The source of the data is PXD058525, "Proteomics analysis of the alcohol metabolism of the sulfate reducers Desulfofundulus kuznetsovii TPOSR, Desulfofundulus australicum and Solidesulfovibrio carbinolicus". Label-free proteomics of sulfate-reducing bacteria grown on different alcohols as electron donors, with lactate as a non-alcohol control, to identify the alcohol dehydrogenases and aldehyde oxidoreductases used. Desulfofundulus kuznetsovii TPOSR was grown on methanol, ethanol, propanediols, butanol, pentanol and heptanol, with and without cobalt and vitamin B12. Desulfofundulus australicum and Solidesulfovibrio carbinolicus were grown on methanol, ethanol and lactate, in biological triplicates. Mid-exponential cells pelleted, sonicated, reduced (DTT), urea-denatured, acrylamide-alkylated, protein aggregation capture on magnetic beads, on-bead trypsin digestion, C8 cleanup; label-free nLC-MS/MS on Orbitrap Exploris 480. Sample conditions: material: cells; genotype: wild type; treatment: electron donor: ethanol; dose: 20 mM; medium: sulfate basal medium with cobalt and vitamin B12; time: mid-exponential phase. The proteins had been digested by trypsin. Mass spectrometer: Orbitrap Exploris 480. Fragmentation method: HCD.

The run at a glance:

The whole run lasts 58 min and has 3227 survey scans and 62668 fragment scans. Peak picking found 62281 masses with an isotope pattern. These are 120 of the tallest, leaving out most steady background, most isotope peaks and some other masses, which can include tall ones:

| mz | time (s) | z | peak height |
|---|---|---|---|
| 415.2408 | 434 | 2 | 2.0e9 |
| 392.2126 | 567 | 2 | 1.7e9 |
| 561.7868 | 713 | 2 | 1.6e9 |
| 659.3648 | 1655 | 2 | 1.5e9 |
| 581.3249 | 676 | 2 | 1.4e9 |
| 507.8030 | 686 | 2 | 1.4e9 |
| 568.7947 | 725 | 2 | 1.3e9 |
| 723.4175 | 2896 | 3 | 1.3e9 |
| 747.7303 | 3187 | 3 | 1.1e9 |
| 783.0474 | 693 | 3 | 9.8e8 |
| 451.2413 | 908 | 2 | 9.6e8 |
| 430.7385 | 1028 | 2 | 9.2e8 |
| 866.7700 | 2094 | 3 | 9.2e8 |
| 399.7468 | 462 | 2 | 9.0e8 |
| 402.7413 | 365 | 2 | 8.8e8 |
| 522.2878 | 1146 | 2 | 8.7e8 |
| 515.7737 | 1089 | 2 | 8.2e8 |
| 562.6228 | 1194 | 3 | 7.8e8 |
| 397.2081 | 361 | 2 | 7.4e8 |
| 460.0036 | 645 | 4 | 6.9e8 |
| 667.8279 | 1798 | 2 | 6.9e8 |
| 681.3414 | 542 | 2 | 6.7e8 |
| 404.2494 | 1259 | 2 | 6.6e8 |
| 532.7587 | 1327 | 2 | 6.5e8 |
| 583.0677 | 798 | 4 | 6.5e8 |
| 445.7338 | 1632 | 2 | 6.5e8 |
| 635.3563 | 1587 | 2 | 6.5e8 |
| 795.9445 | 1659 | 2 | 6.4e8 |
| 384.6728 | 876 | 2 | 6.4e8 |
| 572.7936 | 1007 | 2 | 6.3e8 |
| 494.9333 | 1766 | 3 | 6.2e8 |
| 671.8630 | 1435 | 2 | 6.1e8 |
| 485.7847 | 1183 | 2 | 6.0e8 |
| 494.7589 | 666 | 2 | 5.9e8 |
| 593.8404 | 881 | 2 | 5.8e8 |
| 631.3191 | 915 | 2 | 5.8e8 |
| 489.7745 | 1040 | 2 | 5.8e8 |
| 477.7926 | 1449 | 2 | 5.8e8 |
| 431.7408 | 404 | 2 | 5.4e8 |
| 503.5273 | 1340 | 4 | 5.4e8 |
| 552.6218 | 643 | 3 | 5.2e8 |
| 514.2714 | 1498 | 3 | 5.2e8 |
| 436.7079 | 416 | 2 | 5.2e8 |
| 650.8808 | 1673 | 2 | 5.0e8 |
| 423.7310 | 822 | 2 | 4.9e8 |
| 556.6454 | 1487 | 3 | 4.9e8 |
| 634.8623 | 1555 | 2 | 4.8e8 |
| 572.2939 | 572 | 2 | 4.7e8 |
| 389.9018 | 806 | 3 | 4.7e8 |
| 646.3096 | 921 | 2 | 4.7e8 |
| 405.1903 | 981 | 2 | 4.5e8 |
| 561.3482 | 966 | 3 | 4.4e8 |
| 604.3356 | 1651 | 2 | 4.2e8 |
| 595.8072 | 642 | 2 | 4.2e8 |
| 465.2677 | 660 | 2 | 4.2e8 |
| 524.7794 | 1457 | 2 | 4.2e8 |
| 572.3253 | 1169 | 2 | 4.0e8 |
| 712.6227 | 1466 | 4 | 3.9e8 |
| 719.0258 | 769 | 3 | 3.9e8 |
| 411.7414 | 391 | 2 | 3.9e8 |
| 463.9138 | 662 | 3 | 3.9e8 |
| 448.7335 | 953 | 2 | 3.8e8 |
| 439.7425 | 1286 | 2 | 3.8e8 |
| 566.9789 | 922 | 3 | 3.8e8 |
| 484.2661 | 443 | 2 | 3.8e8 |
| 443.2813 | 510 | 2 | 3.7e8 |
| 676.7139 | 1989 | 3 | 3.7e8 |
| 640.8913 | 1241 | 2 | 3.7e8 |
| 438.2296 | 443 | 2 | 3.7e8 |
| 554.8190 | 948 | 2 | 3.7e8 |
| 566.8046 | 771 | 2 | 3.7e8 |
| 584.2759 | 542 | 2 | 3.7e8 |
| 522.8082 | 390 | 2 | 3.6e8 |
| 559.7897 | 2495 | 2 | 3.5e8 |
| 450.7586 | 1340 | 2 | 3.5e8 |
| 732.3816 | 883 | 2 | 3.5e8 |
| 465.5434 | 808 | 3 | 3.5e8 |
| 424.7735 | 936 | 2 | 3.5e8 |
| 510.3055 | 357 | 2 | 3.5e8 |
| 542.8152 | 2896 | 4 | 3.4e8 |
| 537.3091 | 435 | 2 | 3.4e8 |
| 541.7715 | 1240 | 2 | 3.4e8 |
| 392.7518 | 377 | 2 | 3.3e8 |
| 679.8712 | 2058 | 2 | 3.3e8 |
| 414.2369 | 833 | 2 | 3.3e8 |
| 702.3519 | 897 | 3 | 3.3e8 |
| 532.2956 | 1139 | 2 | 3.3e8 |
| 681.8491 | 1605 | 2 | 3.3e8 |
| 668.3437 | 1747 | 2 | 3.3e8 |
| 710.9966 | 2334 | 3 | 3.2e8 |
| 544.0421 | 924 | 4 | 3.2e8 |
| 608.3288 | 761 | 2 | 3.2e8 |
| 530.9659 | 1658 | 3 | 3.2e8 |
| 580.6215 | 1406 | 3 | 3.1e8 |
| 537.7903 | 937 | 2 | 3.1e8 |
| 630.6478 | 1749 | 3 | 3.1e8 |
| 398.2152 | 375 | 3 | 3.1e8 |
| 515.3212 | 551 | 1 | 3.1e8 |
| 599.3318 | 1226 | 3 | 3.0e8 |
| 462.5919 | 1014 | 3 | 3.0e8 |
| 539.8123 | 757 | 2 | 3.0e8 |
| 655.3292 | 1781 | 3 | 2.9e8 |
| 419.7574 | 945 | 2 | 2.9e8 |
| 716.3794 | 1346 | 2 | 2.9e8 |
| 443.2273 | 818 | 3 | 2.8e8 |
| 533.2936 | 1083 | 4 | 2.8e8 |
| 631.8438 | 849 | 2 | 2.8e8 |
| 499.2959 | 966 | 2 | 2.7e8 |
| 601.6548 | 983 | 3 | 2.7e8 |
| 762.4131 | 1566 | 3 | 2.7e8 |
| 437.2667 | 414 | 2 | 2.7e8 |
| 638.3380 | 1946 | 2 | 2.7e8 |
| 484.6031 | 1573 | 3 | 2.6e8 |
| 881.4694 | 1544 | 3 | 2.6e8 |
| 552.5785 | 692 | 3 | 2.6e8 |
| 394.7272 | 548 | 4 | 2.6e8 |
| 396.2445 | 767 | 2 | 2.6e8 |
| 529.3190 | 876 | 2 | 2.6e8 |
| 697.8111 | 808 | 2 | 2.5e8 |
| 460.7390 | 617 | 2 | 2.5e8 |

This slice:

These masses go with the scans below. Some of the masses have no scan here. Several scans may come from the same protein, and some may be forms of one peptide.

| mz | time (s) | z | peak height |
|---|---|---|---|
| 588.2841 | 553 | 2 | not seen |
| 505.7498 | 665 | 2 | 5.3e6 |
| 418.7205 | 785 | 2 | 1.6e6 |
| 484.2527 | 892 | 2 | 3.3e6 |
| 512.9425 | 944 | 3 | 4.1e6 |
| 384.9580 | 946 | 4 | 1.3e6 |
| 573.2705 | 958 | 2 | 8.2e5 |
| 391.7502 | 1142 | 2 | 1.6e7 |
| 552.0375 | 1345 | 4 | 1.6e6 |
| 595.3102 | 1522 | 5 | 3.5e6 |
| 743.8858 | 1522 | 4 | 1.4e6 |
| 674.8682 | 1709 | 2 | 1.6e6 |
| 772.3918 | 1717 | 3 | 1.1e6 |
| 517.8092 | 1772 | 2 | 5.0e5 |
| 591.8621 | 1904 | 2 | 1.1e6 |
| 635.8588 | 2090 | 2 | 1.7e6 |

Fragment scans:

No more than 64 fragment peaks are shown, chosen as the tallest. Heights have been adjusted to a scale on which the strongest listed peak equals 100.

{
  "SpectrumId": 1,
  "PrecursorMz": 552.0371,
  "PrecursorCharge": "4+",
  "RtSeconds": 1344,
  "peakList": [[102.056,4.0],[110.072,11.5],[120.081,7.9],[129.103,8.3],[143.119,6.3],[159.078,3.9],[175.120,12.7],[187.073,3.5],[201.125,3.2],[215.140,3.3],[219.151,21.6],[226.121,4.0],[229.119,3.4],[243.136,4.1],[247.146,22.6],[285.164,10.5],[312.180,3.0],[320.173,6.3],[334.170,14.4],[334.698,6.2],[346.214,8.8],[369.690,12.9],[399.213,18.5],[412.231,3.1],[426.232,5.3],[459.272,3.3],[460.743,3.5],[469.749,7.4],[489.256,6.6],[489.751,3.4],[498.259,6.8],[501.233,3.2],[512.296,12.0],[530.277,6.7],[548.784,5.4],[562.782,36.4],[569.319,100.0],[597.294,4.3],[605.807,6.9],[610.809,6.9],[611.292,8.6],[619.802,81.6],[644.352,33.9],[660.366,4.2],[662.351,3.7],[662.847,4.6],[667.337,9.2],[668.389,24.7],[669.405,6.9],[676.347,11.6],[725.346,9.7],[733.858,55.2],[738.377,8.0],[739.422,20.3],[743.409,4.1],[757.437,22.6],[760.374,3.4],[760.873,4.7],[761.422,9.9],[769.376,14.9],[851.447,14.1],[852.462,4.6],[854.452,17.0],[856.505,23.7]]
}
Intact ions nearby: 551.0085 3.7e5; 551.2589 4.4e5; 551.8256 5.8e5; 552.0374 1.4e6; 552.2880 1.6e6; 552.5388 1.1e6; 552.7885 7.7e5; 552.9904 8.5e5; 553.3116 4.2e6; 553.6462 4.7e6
Sequence: RPEFHALSGENLDAVGLSHR (prob. 99%)
Peaks accounted for:
175.120 y1+
312.180 y2+
399.213 y3+
512.296 y4+
569.319 y5+
285.164 y5++
668.389 y6+
334.698 y6++
739.422 y7+
247.146 y7+++
854.452 y8+
530.277 b4+
667.337 b5+
334.170 b5++
738.377 b6+
369.690 b6++
851.447 b7+
426.232 b7++
469.749 b8++
498.259 b9++
562.782 b10++
619.802 b11++
676.347 b12++
733.858 b13++
769.376 b14++
460.743 b8-H2O++
489.256 b9-H2O++
489.751 b9-NH3++
611.292 b11-NH3++
725.346 b13-NH3++
760.374 b14-H2O++
760.873 b14-NH3++
159.078 internal GE-CO
187.073 internal GE
201.125 internal LS
229.119 internal LD
102.056 imm(E)
110.072 imm(H)
120.081 imm(F)
Looks chimeric with: FVVLGQGQVR/2 at m/z 551.82, with b3+ 346.214, y4+ 459.272, y6+ 644.352, y7+ 757.437, y8+ 856.505

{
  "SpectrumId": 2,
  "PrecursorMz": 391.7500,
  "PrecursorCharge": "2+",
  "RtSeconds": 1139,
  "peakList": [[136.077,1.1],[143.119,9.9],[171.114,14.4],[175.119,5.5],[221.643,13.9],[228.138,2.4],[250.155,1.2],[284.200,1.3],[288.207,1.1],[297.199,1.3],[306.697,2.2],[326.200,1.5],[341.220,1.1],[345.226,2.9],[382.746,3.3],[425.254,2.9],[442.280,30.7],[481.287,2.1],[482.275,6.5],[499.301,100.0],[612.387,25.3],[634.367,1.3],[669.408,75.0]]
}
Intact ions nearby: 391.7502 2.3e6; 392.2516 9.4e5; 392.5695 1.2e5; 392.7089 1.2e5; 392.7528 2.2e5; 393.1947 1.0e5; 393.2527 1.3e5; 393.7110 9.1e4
Sequence: LGIGPGIR (prob. 99%)
Peaks accounted for:
175.119 y1+
288.207 y2+
345.226 y3+
442.280 y4+
221.643 y4++
499.301 y5+
250.155 y5++
612.387 y6+
306.697 y6++
669.408 y7+
171.114 b2+
284.200 b3+
341.220 b4+
425.254 y4-NH3+
482.275 y5-NH3+
143.119 a2+
382.746 parent-H2O++
228.138 internal GIG

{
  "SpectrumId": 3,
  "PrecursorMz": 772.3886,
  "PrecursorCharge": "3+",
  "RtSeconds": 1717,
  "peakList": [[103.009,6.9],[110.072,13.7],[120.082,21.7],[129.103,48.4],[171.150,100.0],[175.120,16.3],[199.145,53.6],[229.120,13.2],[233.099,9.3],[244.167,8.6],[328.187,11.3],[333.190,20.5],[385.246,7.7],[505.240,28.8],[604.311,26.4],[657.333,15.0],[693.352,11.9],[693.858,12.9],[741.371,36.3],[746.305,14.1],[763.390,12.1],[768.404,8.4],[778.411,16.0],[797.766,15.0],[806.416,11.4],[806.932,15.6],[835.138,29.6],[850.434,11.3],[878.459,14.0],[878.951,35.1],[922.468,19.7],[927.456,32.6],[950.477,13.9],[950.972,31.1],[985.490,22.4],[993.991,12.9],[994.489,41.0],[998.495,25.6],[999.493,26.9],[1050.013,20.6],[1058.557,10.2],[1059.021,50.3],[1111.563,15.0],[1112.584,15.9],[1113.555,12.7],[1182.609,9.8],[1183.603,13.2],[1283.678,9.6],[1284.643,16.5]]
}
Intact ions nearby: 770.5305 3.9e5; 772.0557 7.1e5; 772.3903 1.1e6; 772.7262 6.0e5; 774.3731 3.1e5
Sequence: VVESGSGSGGLTTALAWHVGDTGR selected as M+1 (prob. 99%)
Peaks accounted for:
175.120 y1+
333.190 y3+
505.240 y5+
604.311 y6+
741.371 y7+
927.456 y8+
998.495 y9+
1111.563 y10+
1182.609 y11+
1283.678 y12+
806.416 y16++
878.459 y18++
950.477 y20++
993.991 y21++
199.145 b2+
328.187 b3+
985.490 y21-NH3++
1050.013 y22-NH3++
171.150 a2+
229.120 internal VE
110.072 imm(H)
950.972 y20++ M+1
994.489 y21++ M+1
999.493 y9+ M+1
1183.603 y11+ M+1

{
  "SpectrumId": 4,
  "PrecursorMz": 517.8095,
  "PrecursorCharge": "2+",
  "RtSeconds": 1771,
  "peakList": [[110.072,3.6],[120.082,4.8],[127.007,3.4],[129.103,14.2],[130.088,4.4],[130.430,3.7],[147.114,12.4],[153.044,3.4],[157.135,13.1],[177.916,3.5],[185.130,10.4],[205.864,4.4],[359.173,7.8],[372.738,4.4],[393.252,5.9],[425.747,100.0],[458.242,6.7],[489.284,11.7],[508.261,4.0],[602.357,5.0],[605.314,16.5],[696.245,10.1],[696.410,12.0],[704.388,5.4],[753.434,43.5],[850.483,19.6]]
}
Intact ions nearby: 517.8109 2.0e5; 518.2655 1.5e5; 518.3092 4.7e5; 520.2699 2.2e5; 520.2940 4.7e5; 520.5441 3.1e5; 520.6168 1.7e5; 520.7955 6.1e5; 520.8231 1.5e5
Sequence: LAPGGFVFVK (prob. 99%)
Peaks accounted for:
147.114 y1+
393.252 y3+
696.410 y6+
753.434 y7+
850.483 y8+
425.747 y8++
185.130 b2+
129.103 y1-H2O+
130.088 y1-NH3+
157.135 a2+
359.173 internal PGGF
458.242 internal PGGFV
605.314 internal PGGFVF
120.082 imm(F)

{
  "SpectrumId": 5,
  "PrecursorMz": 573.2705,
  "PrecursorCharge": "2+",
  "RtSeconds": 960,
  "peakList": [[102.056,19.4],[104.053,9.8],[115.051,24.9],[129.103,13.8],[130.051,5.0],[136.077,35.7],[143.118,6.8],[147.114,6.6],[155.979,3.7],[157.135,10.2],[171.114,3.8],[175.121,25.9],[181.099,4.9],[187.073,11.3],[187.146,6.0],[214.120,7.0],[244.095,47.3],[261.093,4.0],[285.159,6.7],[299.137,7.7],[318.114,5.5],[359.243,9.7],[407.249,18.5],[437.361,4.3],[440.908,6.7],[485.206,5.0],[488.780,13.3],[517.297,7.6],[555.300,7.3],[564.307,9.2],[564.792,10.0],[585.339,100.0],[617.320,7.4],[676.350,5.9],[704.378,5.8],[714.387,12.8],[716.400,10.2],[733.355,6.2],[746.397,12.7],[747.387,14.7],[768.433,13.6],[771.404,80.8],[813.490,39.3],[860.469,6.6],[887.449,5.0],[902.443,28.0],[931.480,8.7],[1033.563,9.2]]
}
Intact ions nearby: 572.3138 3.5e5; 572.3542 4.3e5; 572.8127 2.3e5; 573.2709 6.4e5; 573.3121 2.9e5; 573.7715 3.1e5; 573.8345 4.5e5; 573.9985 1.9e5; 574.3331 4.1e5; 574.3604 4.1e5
Sequence: GGEMGEPEALR (prob. 99%)
Peaks accounted for:
175.121 y1+
359.243 y3+
585.339 y5+
714.387 y6+
771.404 y7+
902.443 y8+
115.051 b2+
244.095 b3+
187.073 internal GE
261.093 internal EM
318.114 internal GEM
102.056 imm(E)
104.053 imm(M)

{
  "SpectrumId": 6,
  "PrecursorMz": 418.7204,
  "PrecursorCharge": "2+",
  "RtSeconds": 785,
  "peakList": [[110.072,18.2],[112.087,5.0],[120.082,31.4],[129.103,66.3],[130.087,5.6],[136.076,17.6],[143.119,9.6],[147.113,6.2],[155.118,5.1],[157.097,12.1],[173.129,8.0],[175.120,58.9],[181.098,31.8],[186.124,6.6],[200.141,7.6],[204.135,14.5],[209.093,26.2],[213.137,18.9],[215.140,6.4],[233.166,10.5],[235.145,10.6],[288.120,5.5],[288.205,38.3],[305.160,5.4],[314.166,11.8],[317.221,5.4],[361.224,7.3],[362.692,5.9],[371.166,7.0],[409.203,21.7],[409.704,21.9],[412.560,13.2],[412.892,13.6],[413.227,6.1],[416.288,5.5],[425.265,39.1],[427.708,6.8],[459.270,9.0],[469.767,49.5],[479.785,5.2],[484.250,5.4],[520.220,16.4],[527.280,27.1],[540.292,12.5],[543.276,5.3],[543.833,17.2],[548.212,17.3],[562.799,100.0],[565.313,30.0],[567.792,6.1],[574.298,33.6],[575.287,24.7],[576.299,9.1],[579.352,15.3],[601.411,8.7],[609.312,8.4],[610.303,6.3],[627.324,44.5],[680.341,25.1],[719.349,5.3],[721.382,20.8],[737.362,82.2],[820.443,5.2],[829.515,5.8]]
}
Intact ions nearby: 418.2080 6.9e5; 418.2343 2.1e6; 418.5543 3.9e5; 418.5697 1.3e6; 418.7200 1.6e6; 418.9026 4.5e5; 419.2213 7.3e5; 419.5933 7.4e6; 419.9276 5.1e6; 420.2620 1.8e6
Sequence: VGDGFVSR (prob. 99%)
Peaks accounted for:
175.120 y1+
361.224 y3+
565.313 y5+
680.341 y6+
737.362 y7+
157.097 b2+
575.287 b6+
719.349 y7-H2O+
129.103 a2+
112.087 imm(R-NH3)
120.082 imm(F)
Looks chimeric with: VAKEDLGKVIGK/3 at m/z 419.59, with y1+ 147.113, y2+ 204.135, y3+ 317.221, y4+ 416.288, y6+ 601.411, y8+ 829.515

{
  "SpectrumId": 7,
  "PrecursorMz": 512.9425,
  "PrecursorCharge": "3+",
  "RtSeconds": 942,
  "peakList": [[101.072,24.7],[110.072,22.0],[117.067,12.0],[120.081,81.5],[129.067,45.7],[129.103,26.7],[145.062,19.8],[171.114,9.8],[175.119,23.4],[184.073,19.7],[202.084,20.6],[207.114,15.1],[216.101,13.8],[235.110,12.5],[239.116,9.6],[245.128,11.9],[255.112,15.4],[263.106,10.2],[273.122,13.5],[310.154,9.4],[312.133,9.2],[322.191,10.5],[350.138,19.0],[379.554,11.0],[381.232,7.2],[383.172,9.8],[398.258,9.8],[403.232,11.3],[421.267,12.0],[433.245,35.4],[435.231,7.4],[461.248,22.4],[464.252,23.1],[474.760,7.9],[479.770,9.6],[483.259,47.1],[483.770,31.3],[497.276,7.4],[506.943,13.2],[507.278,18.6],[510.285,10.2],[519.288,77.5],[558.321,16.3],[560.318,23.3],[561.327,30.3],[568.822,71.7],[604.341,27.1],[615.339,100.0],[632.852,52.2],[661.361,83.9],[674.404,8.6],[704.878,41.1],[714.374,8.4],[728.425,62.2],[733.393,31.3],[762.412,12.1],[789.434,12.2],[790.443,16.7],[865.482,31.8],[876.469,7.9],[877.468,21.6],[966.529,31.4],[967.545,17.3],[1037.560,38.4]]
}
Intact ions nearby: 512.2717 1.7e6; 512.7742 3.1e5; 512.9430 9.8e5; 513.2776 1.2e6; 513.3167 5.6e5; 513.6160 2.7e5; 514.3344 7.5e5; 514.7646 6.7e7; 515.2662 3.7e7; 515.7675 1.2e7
Sequence: AGSGGAVATHIGHVFR (prob. 99%)
Peaks accounted for:
175.119 y1+
322.191 y2+
558.321 y4+
615.339 y5+
728.425 y6+
865.482 y7+
433.245 y7++
966.529 y8+
483.770 y8++
1037.560 y9+
519.288 y9++
568.822 y10++
604.341 y11++
632.852 y12++
661.361 y13++
704.878 y14++
733.393 y15++
129.067 b2+
216.101 b3+
273.122 b4+
474.760 y8-H2O++
510.285 y9-H2O++
255.112 b4-H2O+
312.133 b5-H2O+
383.172 b6-H2O+
101.072 a2+
506.943 parent-H2O+++
117.067 internal GS-CO
145.062 internal GS
171.114 internal AV
184.073 internal GSG-H2O
202.084 internal GSG
239.116 internal TH
310.154 internal ATH
110.072 imm(H)
120.081 imm(F)
507.278 parent-H2O+++ M+1

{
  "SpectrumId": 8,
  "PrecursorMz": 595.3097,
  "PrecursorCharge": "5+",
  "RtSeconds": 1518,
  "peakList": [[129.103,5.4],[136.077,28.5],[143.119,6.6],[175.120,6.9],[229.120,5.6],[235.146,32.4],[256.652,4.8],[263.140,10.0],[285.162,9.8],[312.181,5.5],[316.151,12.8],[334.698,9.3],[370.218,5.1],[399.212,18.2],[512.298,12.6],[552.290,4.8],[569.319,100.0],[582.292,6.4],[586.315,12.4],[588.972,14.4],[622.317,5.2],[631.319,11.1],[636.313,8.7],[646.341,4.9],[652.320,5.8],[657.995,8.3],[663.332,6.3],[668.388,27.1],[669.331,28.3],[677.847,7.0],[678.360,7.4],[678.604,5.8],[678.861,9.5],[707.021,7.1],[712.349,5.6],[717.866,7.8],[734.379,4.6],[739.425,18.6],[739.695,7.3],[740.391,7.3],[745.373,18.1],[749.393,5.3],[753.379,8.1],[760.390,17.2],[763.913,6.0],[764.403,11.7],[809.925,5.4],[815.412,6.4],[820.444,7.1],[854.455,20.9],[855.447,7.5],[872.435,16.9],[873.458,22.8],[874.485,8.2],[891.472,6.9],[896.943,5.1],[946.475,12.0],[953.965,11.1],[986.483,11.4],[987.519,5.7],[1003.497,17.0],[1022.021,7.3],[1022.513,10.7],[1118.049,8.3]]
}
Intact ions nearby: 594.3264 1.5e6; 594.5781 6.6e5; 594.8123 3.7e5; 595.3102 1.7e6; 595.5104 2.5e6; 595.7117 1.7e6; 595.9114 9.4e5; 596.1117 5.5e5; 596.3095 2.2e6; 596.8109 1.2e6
Compared with scan 1, the neutral mass is about 767.39 Da heavier. Recurring here: scan 1's y3+, y4+, y5+, y5++, y6+, y6++, y7+ and y8+. Moved by the same mass, divided by the ion's charge: scan 1's b5++ to 717.866 (b11++ here), b6++ to 753.379 (b12++ here), b7++ to 809.925 (b13++ here), b10++ to 946.475 (b16++ here), b11++ to 1003.497 (b17++ here).
Sequence: VYTFEKRPEFHALSGENLDAVGLSHR (prob. 99%)
Peaks accounted for:
175.120 y1+
312.181 y2+
399.212 y3+
512.298 y4+
256.652 y4++
569.319 y5+
285.162 y5++
668.388 y6+
334.698 y6++
739.425 y7+
370.218 y7++
854.455 y8+
677.847 y13++
734.379 y14++
263.140 b2+
717.866 b11++
753.379 b12++
809.925 b13++
946.475 b16++
631.319 b16+++
1003.497 b17++
669.331 b17+++
707.021 b18+++
745.373 b19+++
552.290 y5-NH3+
235.146 a2+
229.120 internal LD
136.077 imm(Y)

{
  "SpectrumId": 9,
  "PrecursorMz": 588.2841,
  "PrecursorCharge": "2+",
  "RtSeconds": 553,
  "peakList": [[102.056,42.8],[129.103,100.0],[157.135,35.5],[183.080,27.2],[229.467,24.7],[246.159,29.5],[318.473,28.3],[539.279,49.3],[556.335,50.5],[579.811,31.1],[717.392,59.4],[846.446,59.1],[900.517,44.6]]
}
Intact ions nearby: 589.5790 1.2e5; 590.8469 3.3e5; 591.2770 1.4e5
Sequence: EAEEQTEIAR (prob. 90%)
Peaks accounted for:
246.159 y2+
717.392 y6+
846.446 y7+
183.080 b2-H2O+
102.056 a1+

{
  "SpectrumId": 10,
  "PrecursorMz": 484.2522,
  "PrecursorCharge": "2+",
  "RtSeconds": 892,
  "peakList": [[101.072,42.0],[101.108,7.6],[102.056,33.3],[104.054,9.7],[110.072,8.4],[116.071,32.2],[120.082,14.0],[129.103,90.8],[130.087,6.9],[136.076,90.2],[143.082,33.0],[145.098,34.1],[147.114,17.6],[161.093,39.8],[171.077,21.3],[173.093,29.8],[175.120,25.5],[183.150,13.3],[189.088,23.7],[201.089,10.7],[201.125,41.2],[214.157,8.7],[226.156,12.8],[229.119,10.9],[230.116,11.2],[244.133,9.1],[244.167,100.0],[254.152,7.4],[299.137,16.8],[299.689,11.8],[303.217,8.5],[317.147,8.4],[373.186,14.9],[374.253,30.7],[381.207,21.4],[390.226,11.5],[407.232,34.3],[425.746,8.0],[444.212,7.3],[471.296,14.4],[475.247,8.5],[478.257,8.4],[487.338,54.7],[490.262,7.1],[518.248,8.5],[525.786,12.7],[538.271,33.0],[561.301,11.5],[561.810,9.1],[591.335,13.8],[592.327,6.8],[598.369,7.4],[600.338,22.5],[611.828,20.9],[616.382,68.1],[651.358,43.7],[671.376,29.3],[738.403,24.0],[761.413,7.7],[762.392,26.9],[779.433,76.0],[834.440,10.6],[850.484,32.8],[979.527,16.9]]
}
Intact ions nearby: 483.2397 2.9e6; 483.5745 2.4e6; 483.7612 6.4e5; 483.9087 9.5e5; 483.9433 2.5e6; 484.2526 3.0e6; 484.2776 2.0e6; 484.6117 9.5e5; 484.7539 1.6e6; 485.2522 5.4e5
Sequence: STQIMYPK (prob. 99%)
Peaks accounted for:
147.114 y1+
244.167 y2+
407.232 y3+
538.271 y4+
651.358 y5+
189.088 b2+
317.147 b3+
129.103 y1-H2O+
130.087 y1-NH3+
226.156 y2-H2O+
762.392 y6-NH3+
171.077 b2-H2O+
299.137 b3-H2O+
161.093 a2+
475.247 parent-H2O++
101.072 imm(Q)
101.108 imm(K)
104.054 imm(M)
136.076 imm(Y)
Looks chimeric with: KVTAAEAYELAKR/3 at m/z 483.94, with y1+ 175.120, y2+ 303.217, y3+ 374.253, b5+ 471.296, y4+ 487.338, b6+ 600.338, y5+ 616.382, b7+ 671.376, b8+ 834.440, y7+ 850.484, y8+ 979.527

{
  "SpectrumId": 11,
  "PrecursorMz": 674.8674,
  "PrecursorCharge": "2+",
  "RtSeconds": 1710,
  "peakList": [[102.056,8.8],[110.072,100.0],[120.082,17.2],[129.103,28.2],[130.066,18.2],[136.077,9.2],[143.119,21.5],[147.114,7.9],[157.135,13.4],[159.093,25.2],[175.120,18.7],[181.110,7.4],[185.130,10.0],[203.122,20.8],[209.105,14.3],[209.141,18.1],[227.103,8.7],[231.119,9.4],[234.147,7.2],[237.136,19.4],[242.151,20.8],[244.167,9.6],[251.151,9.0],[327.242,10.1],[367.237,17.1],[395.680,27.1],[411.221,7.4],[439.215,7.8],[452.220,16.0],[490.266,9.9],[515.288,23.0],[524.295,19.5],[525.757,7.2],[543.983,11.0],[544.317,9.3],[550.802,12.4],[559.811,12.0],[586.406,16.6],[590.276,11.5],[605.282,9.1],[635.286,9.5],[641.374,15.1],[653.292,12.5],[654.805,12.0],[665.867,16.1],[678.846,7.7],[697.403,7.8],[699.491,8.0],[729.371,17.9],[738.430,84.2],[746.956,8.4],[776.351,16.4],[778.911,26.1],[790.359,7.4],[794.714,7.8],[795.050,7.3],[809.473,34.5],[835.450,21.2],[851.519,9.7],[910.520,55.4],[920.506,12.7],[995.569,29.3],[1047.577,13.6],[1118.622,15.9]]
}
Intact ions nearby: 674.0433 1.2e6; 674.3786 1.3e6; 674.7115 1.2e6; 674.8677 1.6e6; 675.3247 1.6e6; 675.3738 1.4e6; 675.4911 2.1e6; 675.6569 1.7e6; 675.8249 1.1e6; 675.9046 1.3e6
Sequence: MVAHTGFLVFAR (prob. 90%)
Peaks accounted for:
175.120 y1+
809.473 y7+
910.520 y8+
1047.577 y9+
524.295 y9++
1118.622 y10+
559.811 y10++
231.119 b2+
439.215 b4+
515.288 y9-H2O++
550.802 y10-H2O++
203.122 a2+
411.221 a4+
665.867 parent-H2O++
110.072 imm(H)
120.082 imm(F)

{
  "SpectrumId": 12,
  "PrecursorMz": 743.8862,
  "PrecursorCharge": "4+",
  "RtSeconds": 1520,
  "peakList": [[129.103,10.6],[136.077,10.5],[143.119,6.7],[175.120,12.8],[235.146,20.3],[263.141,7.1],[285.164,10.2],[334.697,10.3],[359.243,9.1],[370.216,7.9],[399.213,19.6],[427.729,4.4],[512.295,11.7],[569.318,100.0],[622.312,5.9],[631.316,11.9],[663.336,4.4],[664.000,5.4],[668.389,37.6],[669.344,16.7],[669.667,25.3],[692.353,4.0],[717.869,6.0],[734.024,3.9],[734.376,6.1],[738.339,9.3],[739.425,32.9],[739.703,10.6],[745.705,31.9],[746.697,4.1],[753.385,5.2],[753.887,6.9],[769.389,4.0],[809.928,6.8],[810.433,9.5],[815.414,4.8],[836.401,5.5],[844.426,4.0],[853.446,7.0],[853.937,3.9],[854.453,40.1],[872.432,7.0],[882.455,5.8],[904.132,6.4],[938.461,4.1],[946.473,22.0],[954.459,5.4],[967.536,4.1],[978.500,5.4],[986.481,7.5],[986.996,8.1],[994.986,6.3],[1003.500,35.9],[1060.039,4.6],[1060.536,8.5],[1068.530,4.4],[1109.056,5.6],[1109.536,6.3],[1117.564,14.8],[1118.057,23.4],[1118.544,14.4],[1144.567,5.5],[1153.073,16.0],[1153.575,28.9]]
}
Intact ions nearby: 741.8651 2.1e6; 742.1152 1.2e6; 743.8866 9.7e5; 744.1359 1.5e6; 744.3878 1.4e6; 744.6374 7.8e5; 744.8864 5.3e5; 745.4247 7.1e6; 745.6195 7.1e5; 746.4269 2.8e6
Same neutral mass as scan 8, in a different charge state and at about the same time. Recurring here: that scan's y4+, y5+, y5++, y6+, y6++, y7+, y7++ and y8+.
Sequence: VYTFEKRPEFHALSGENLDAVGLSHR (prob. 99%)
Peaks accounted for:
175.120 y1+
399.213 y3+
512.295 y4+
569.318 y5+
285.164 y5++
668.389 y6+
334.697 y6++
739.425 y7+
370.216 y7++
854.453 y8+
427.729 y8++
967.536 y9+
904.132 y24+++
263.141 b2+
717.869 b11++
753.385 b12++
809.928 b13++
853.446 b14++
946.473 b16++
631.316 b16+++
1003.500 b17++
1060.039 b18++
1117.564 b19++
1153.073 b20++
994.986 b17-NH3++
1144.567 b20-NH3++
235.146 a2+
136.077 imm(Y)
753.887 b12++ M+1
810.433 b13++ M+1
1060.536 b18++ M+1
1118.057 b19++ M+1
1153.575 b20++ M+1

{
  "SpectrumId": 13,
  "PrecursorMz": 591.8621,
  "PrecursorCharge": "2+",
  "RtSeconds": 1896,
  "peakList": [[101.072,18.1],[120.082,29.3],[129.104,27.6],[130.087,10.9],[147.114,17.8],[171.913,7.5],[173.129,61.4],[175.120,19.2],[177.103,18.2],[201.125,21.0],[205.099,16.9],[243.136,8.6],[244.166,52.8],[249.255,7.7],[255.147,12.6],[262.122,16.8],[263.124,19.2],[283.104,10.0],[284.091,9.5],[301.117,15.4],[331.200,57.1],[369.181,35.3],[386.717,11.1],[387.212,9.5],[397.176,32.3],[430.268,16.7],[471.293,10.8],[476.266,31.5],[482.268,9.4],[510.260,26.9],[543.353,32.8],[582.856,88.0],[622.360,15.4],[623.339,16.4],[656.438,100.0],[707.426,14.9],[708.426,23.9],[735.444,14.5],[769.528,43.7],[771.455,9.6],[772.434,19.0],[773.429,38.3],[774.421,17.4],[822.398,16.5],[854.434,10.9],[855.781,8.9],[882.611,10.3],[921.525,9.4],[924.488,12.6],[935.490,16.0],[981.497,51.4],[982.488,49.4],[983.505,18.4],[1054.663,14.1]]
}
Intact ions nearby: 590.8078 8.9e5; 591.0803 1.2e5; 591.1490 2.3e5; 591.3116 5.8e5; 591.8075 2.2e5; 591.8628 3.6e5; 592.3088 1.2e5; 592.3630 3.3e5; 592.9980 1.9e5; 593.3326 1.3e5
Sequence: QGDLILLVSPK (prob. 99%)
Peaks accounted for:
147.114 y1+
244.166 y2+
331.200 y3+
430.268 y4+
543.353 y5+
656.438 y6+
769.528 y7+
882.611 y8+
1054.663 y10+
301.117 b3+
129.104 y1-H2O+
130.087 y1-NH3+
283.104 b3-H2O+
284.091 b3-NH3+
397.176 b4-NH3+
510.260 b5-NH3+
622.360 b6-H2O+
623.339 b6-NH3+
735.444 b7-H2O+
101.072 a1+
582.856 parent-H2O++

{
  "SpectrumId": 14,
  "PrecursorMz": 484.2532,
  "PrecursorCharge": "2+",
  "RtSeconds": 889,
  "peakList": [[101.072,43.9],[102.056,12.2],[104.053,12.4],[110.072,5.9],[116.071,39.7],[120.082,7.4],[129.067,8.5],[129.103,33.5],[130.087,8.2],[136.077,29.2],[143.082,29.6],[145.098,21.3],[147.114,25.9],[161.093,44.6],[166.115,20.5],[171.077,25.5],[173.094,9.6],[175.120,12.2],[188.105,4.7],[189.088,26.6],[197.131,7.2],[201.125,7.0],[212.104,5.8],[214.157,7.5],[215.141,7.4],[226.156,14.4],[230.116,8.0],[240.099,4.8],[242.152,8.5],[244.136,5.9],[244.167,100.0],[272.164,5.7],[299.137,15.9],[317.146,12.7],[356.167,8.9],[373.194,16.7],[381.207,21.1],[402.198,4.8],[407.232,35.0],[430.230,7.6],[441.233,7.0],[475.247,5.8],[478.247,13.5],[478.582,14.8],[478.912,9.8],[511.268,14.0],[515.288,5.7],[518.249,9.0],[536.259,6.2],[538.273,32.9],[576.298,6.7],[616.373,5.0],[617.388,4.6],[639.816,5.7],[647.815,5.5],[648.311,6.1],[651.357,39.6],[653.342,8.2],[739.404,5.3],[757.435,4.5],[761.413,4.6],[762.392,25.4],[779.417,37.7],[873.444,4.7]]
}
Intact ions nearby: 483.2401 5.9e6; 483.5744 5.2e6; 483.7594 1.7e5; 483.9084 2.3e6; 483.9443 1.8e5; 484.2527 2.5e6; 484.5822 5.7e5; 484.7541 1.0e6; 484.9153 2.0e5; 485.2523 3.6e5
The same precursor as scan 10 and at about the same time. Recurring here: scan 10's b2+, b3+, y1+, y2+, y3+, y4+ and y5+.
Sequence: STQIMYPK (prob. 99%)
Peaks accounted for:
147.114 y1+
244.167 y2+
407.232 y3+
538.273 y4+
651.357 y5+
779.417 y6+
189.088 b2+
317.146 b3+
430.230 b4+
129.103 y1-H2O+
130.087 y1-NH3+
226.156 y2-H2O+
762.392 y6-NH3+
171.077 b2-H2O+
299.137 b3-H2O+
161.093 a2+
475.247 parent-H2O++
212.104 internal TQ-H2O
214.157 internal QI-CO
230.116 internal TQ
242.152 internal QI
373.194 internal QIM
536.259 internal QIMY
101.072 imm(Q)
104.053 imm(M)
136.077 imm(Y)

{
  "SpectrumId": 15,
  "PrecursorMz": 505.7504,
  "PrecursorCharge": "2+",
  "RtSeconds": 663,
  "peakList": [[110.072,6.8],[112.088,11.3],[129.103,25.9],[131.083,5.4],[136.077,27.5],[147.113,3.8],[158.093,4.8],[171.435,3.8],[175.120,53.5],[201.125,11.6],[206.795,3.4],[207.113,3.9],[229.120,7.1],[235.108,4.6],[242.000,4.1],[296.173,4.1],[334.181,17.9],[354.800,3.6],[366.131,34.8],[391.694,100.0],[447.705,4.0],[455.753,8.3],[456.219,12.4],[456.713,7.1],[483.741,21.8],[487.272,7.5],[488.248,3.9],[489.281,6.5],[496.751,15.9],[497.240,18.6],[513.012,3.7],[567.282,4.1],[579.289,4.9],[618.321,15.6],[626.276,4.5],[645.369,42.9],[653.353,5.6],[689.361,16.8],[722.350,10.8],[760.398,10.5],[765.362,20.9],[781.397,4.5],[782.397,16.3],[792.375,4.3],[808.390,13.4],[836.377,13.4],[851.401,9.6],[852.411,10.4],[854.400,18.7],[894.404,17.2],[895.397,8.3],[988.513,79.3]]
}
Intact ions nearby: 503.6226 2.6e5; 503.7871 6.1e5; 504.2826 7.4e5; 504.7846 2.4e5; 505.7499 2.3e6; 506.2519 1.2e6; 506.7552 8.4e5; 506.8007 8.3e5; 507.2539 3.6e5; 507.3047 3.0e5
Sequence: SAYAESINR (prob. 98%)
Peaks accounted for:
175.120 y1+
489.281 y4+
618.321 y5+
689.361 y6+
852.411 y7+
722.350 b7+
836.377 b8+
158.093 y1-NH3+
131.083 a2+
808.390 a8+
496.751 parent-H2O++
497.240 parent-NH3++
112.088 imm(R-NH3)
136.077 imm(Y)

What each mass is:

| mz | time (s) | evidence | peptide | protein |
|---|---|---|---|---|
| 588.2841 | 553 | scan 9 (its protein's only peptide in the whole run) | EAEEQTEIAR | Chemotaxis protein (A0A4P6HPB5) (rests on one peptide) |
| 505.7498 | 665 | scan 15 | SAYAESINR | RNase III inhibitor (A0A4P6HGX4) |
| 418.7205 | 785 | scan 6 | VGDGFVSR | Class I SAM-dependent methyltransferase (A0A4P6HQQ6) |
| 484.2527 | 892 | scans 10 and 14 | STQIMYPK | tRNA (adenine(58)-N(1))-methyltransferase TrmI (A0A4P6HKH0) |
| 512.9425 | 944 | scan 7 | AGSGGAVATHIGHVFR | tRNA (adenine(58)-N(1))-methyltransferase TrmI (A0A4P6HKH0) |
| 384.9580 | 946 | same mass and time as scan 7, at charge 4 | AGSGGAVATHIGHVFR | tRNA (adenine(58)-N(1))-methyltransferase TrmI (A0A4P6HKH0) |
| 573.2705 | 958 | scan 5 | GGEMGEPEALR | RNase III inhibitor (A0A4P6HGX4) |
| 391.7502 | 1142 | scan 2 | LGIGPGIR | tRNA (adenine(58)-N(1))-methyltransferase TrmI (A0A4P6HKH0) |
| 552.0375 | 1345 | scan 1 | RPEFHALSGENLDAVGLSHR | tRNA (adenine(58)-N(1))-methyltransferase TrmI (A0A4P6HKH0) |
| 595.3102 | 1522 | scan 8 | VYTFEKRPEFHALSGENLDAVGLSHR | tRNA (adenine(58)-N(1))-methyltransferase TrmI (A0A4P6HKH0) |
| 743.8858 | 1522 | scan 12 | VYTFEKRPEFHALSGENLDAVGLSHR | tRNA (adenine(58)-N(1))-methyltransferase TrmI (A0A4P6HKH0) |
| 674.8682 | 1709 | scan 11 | MVAHTGFLVFAR | tRNA (adenine(58)-N(1))-methyltransferase TrmI (A0A4P6HKH0) |
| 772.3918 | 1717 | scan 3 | VVESGSGSGGLTTALAWHVGDTGR selected as M+1 | tRNA (adenine(58)-N(1))-methyltransferase TrmI (A0A4P6HKH0) |
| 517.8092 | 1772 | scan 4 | LAPGGFVFVK | Class I SAM-dependent methyltransferase (A0A4P6HQQ6) |
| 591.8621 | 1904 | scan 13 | QGDLILLVSPK | tRNA (adenine(58)-N(1))-methyltransferase TrmI (A0A4P6HKH0) |
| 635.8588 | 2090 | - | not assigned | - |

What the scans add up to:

- Scans 1, 2, 3, 7, 8, 10, 11, 12, 13 and 14: 8 peptides of tRNA (adenine(58)-N(1))-methyltransferase TrmI (C3Y92_07690, A0A4P6HKH0, Solidesulfovibrio carbinolicus). These scans cover residues 3-13, 42-57, 73-80, 89-146 and 250-261 of its 302 residues.
- Scans 4 and 6: 2 peptides of Class I SAM-dependent methyltransferase (C3Y92_20465, A0A4P6HQQ6, Solidesulfovibrio carbinolicus). These scans cover residues 81-88 and 191-200 of its 377 residues.
- Scans 5 and 15: 2 peptides of RNase III inhibitor (C3Y92_03480, A0A4P6HGX4, Solidesulfovibrio carbinolicus). These scans cover residues 97-116 of its 189 residues.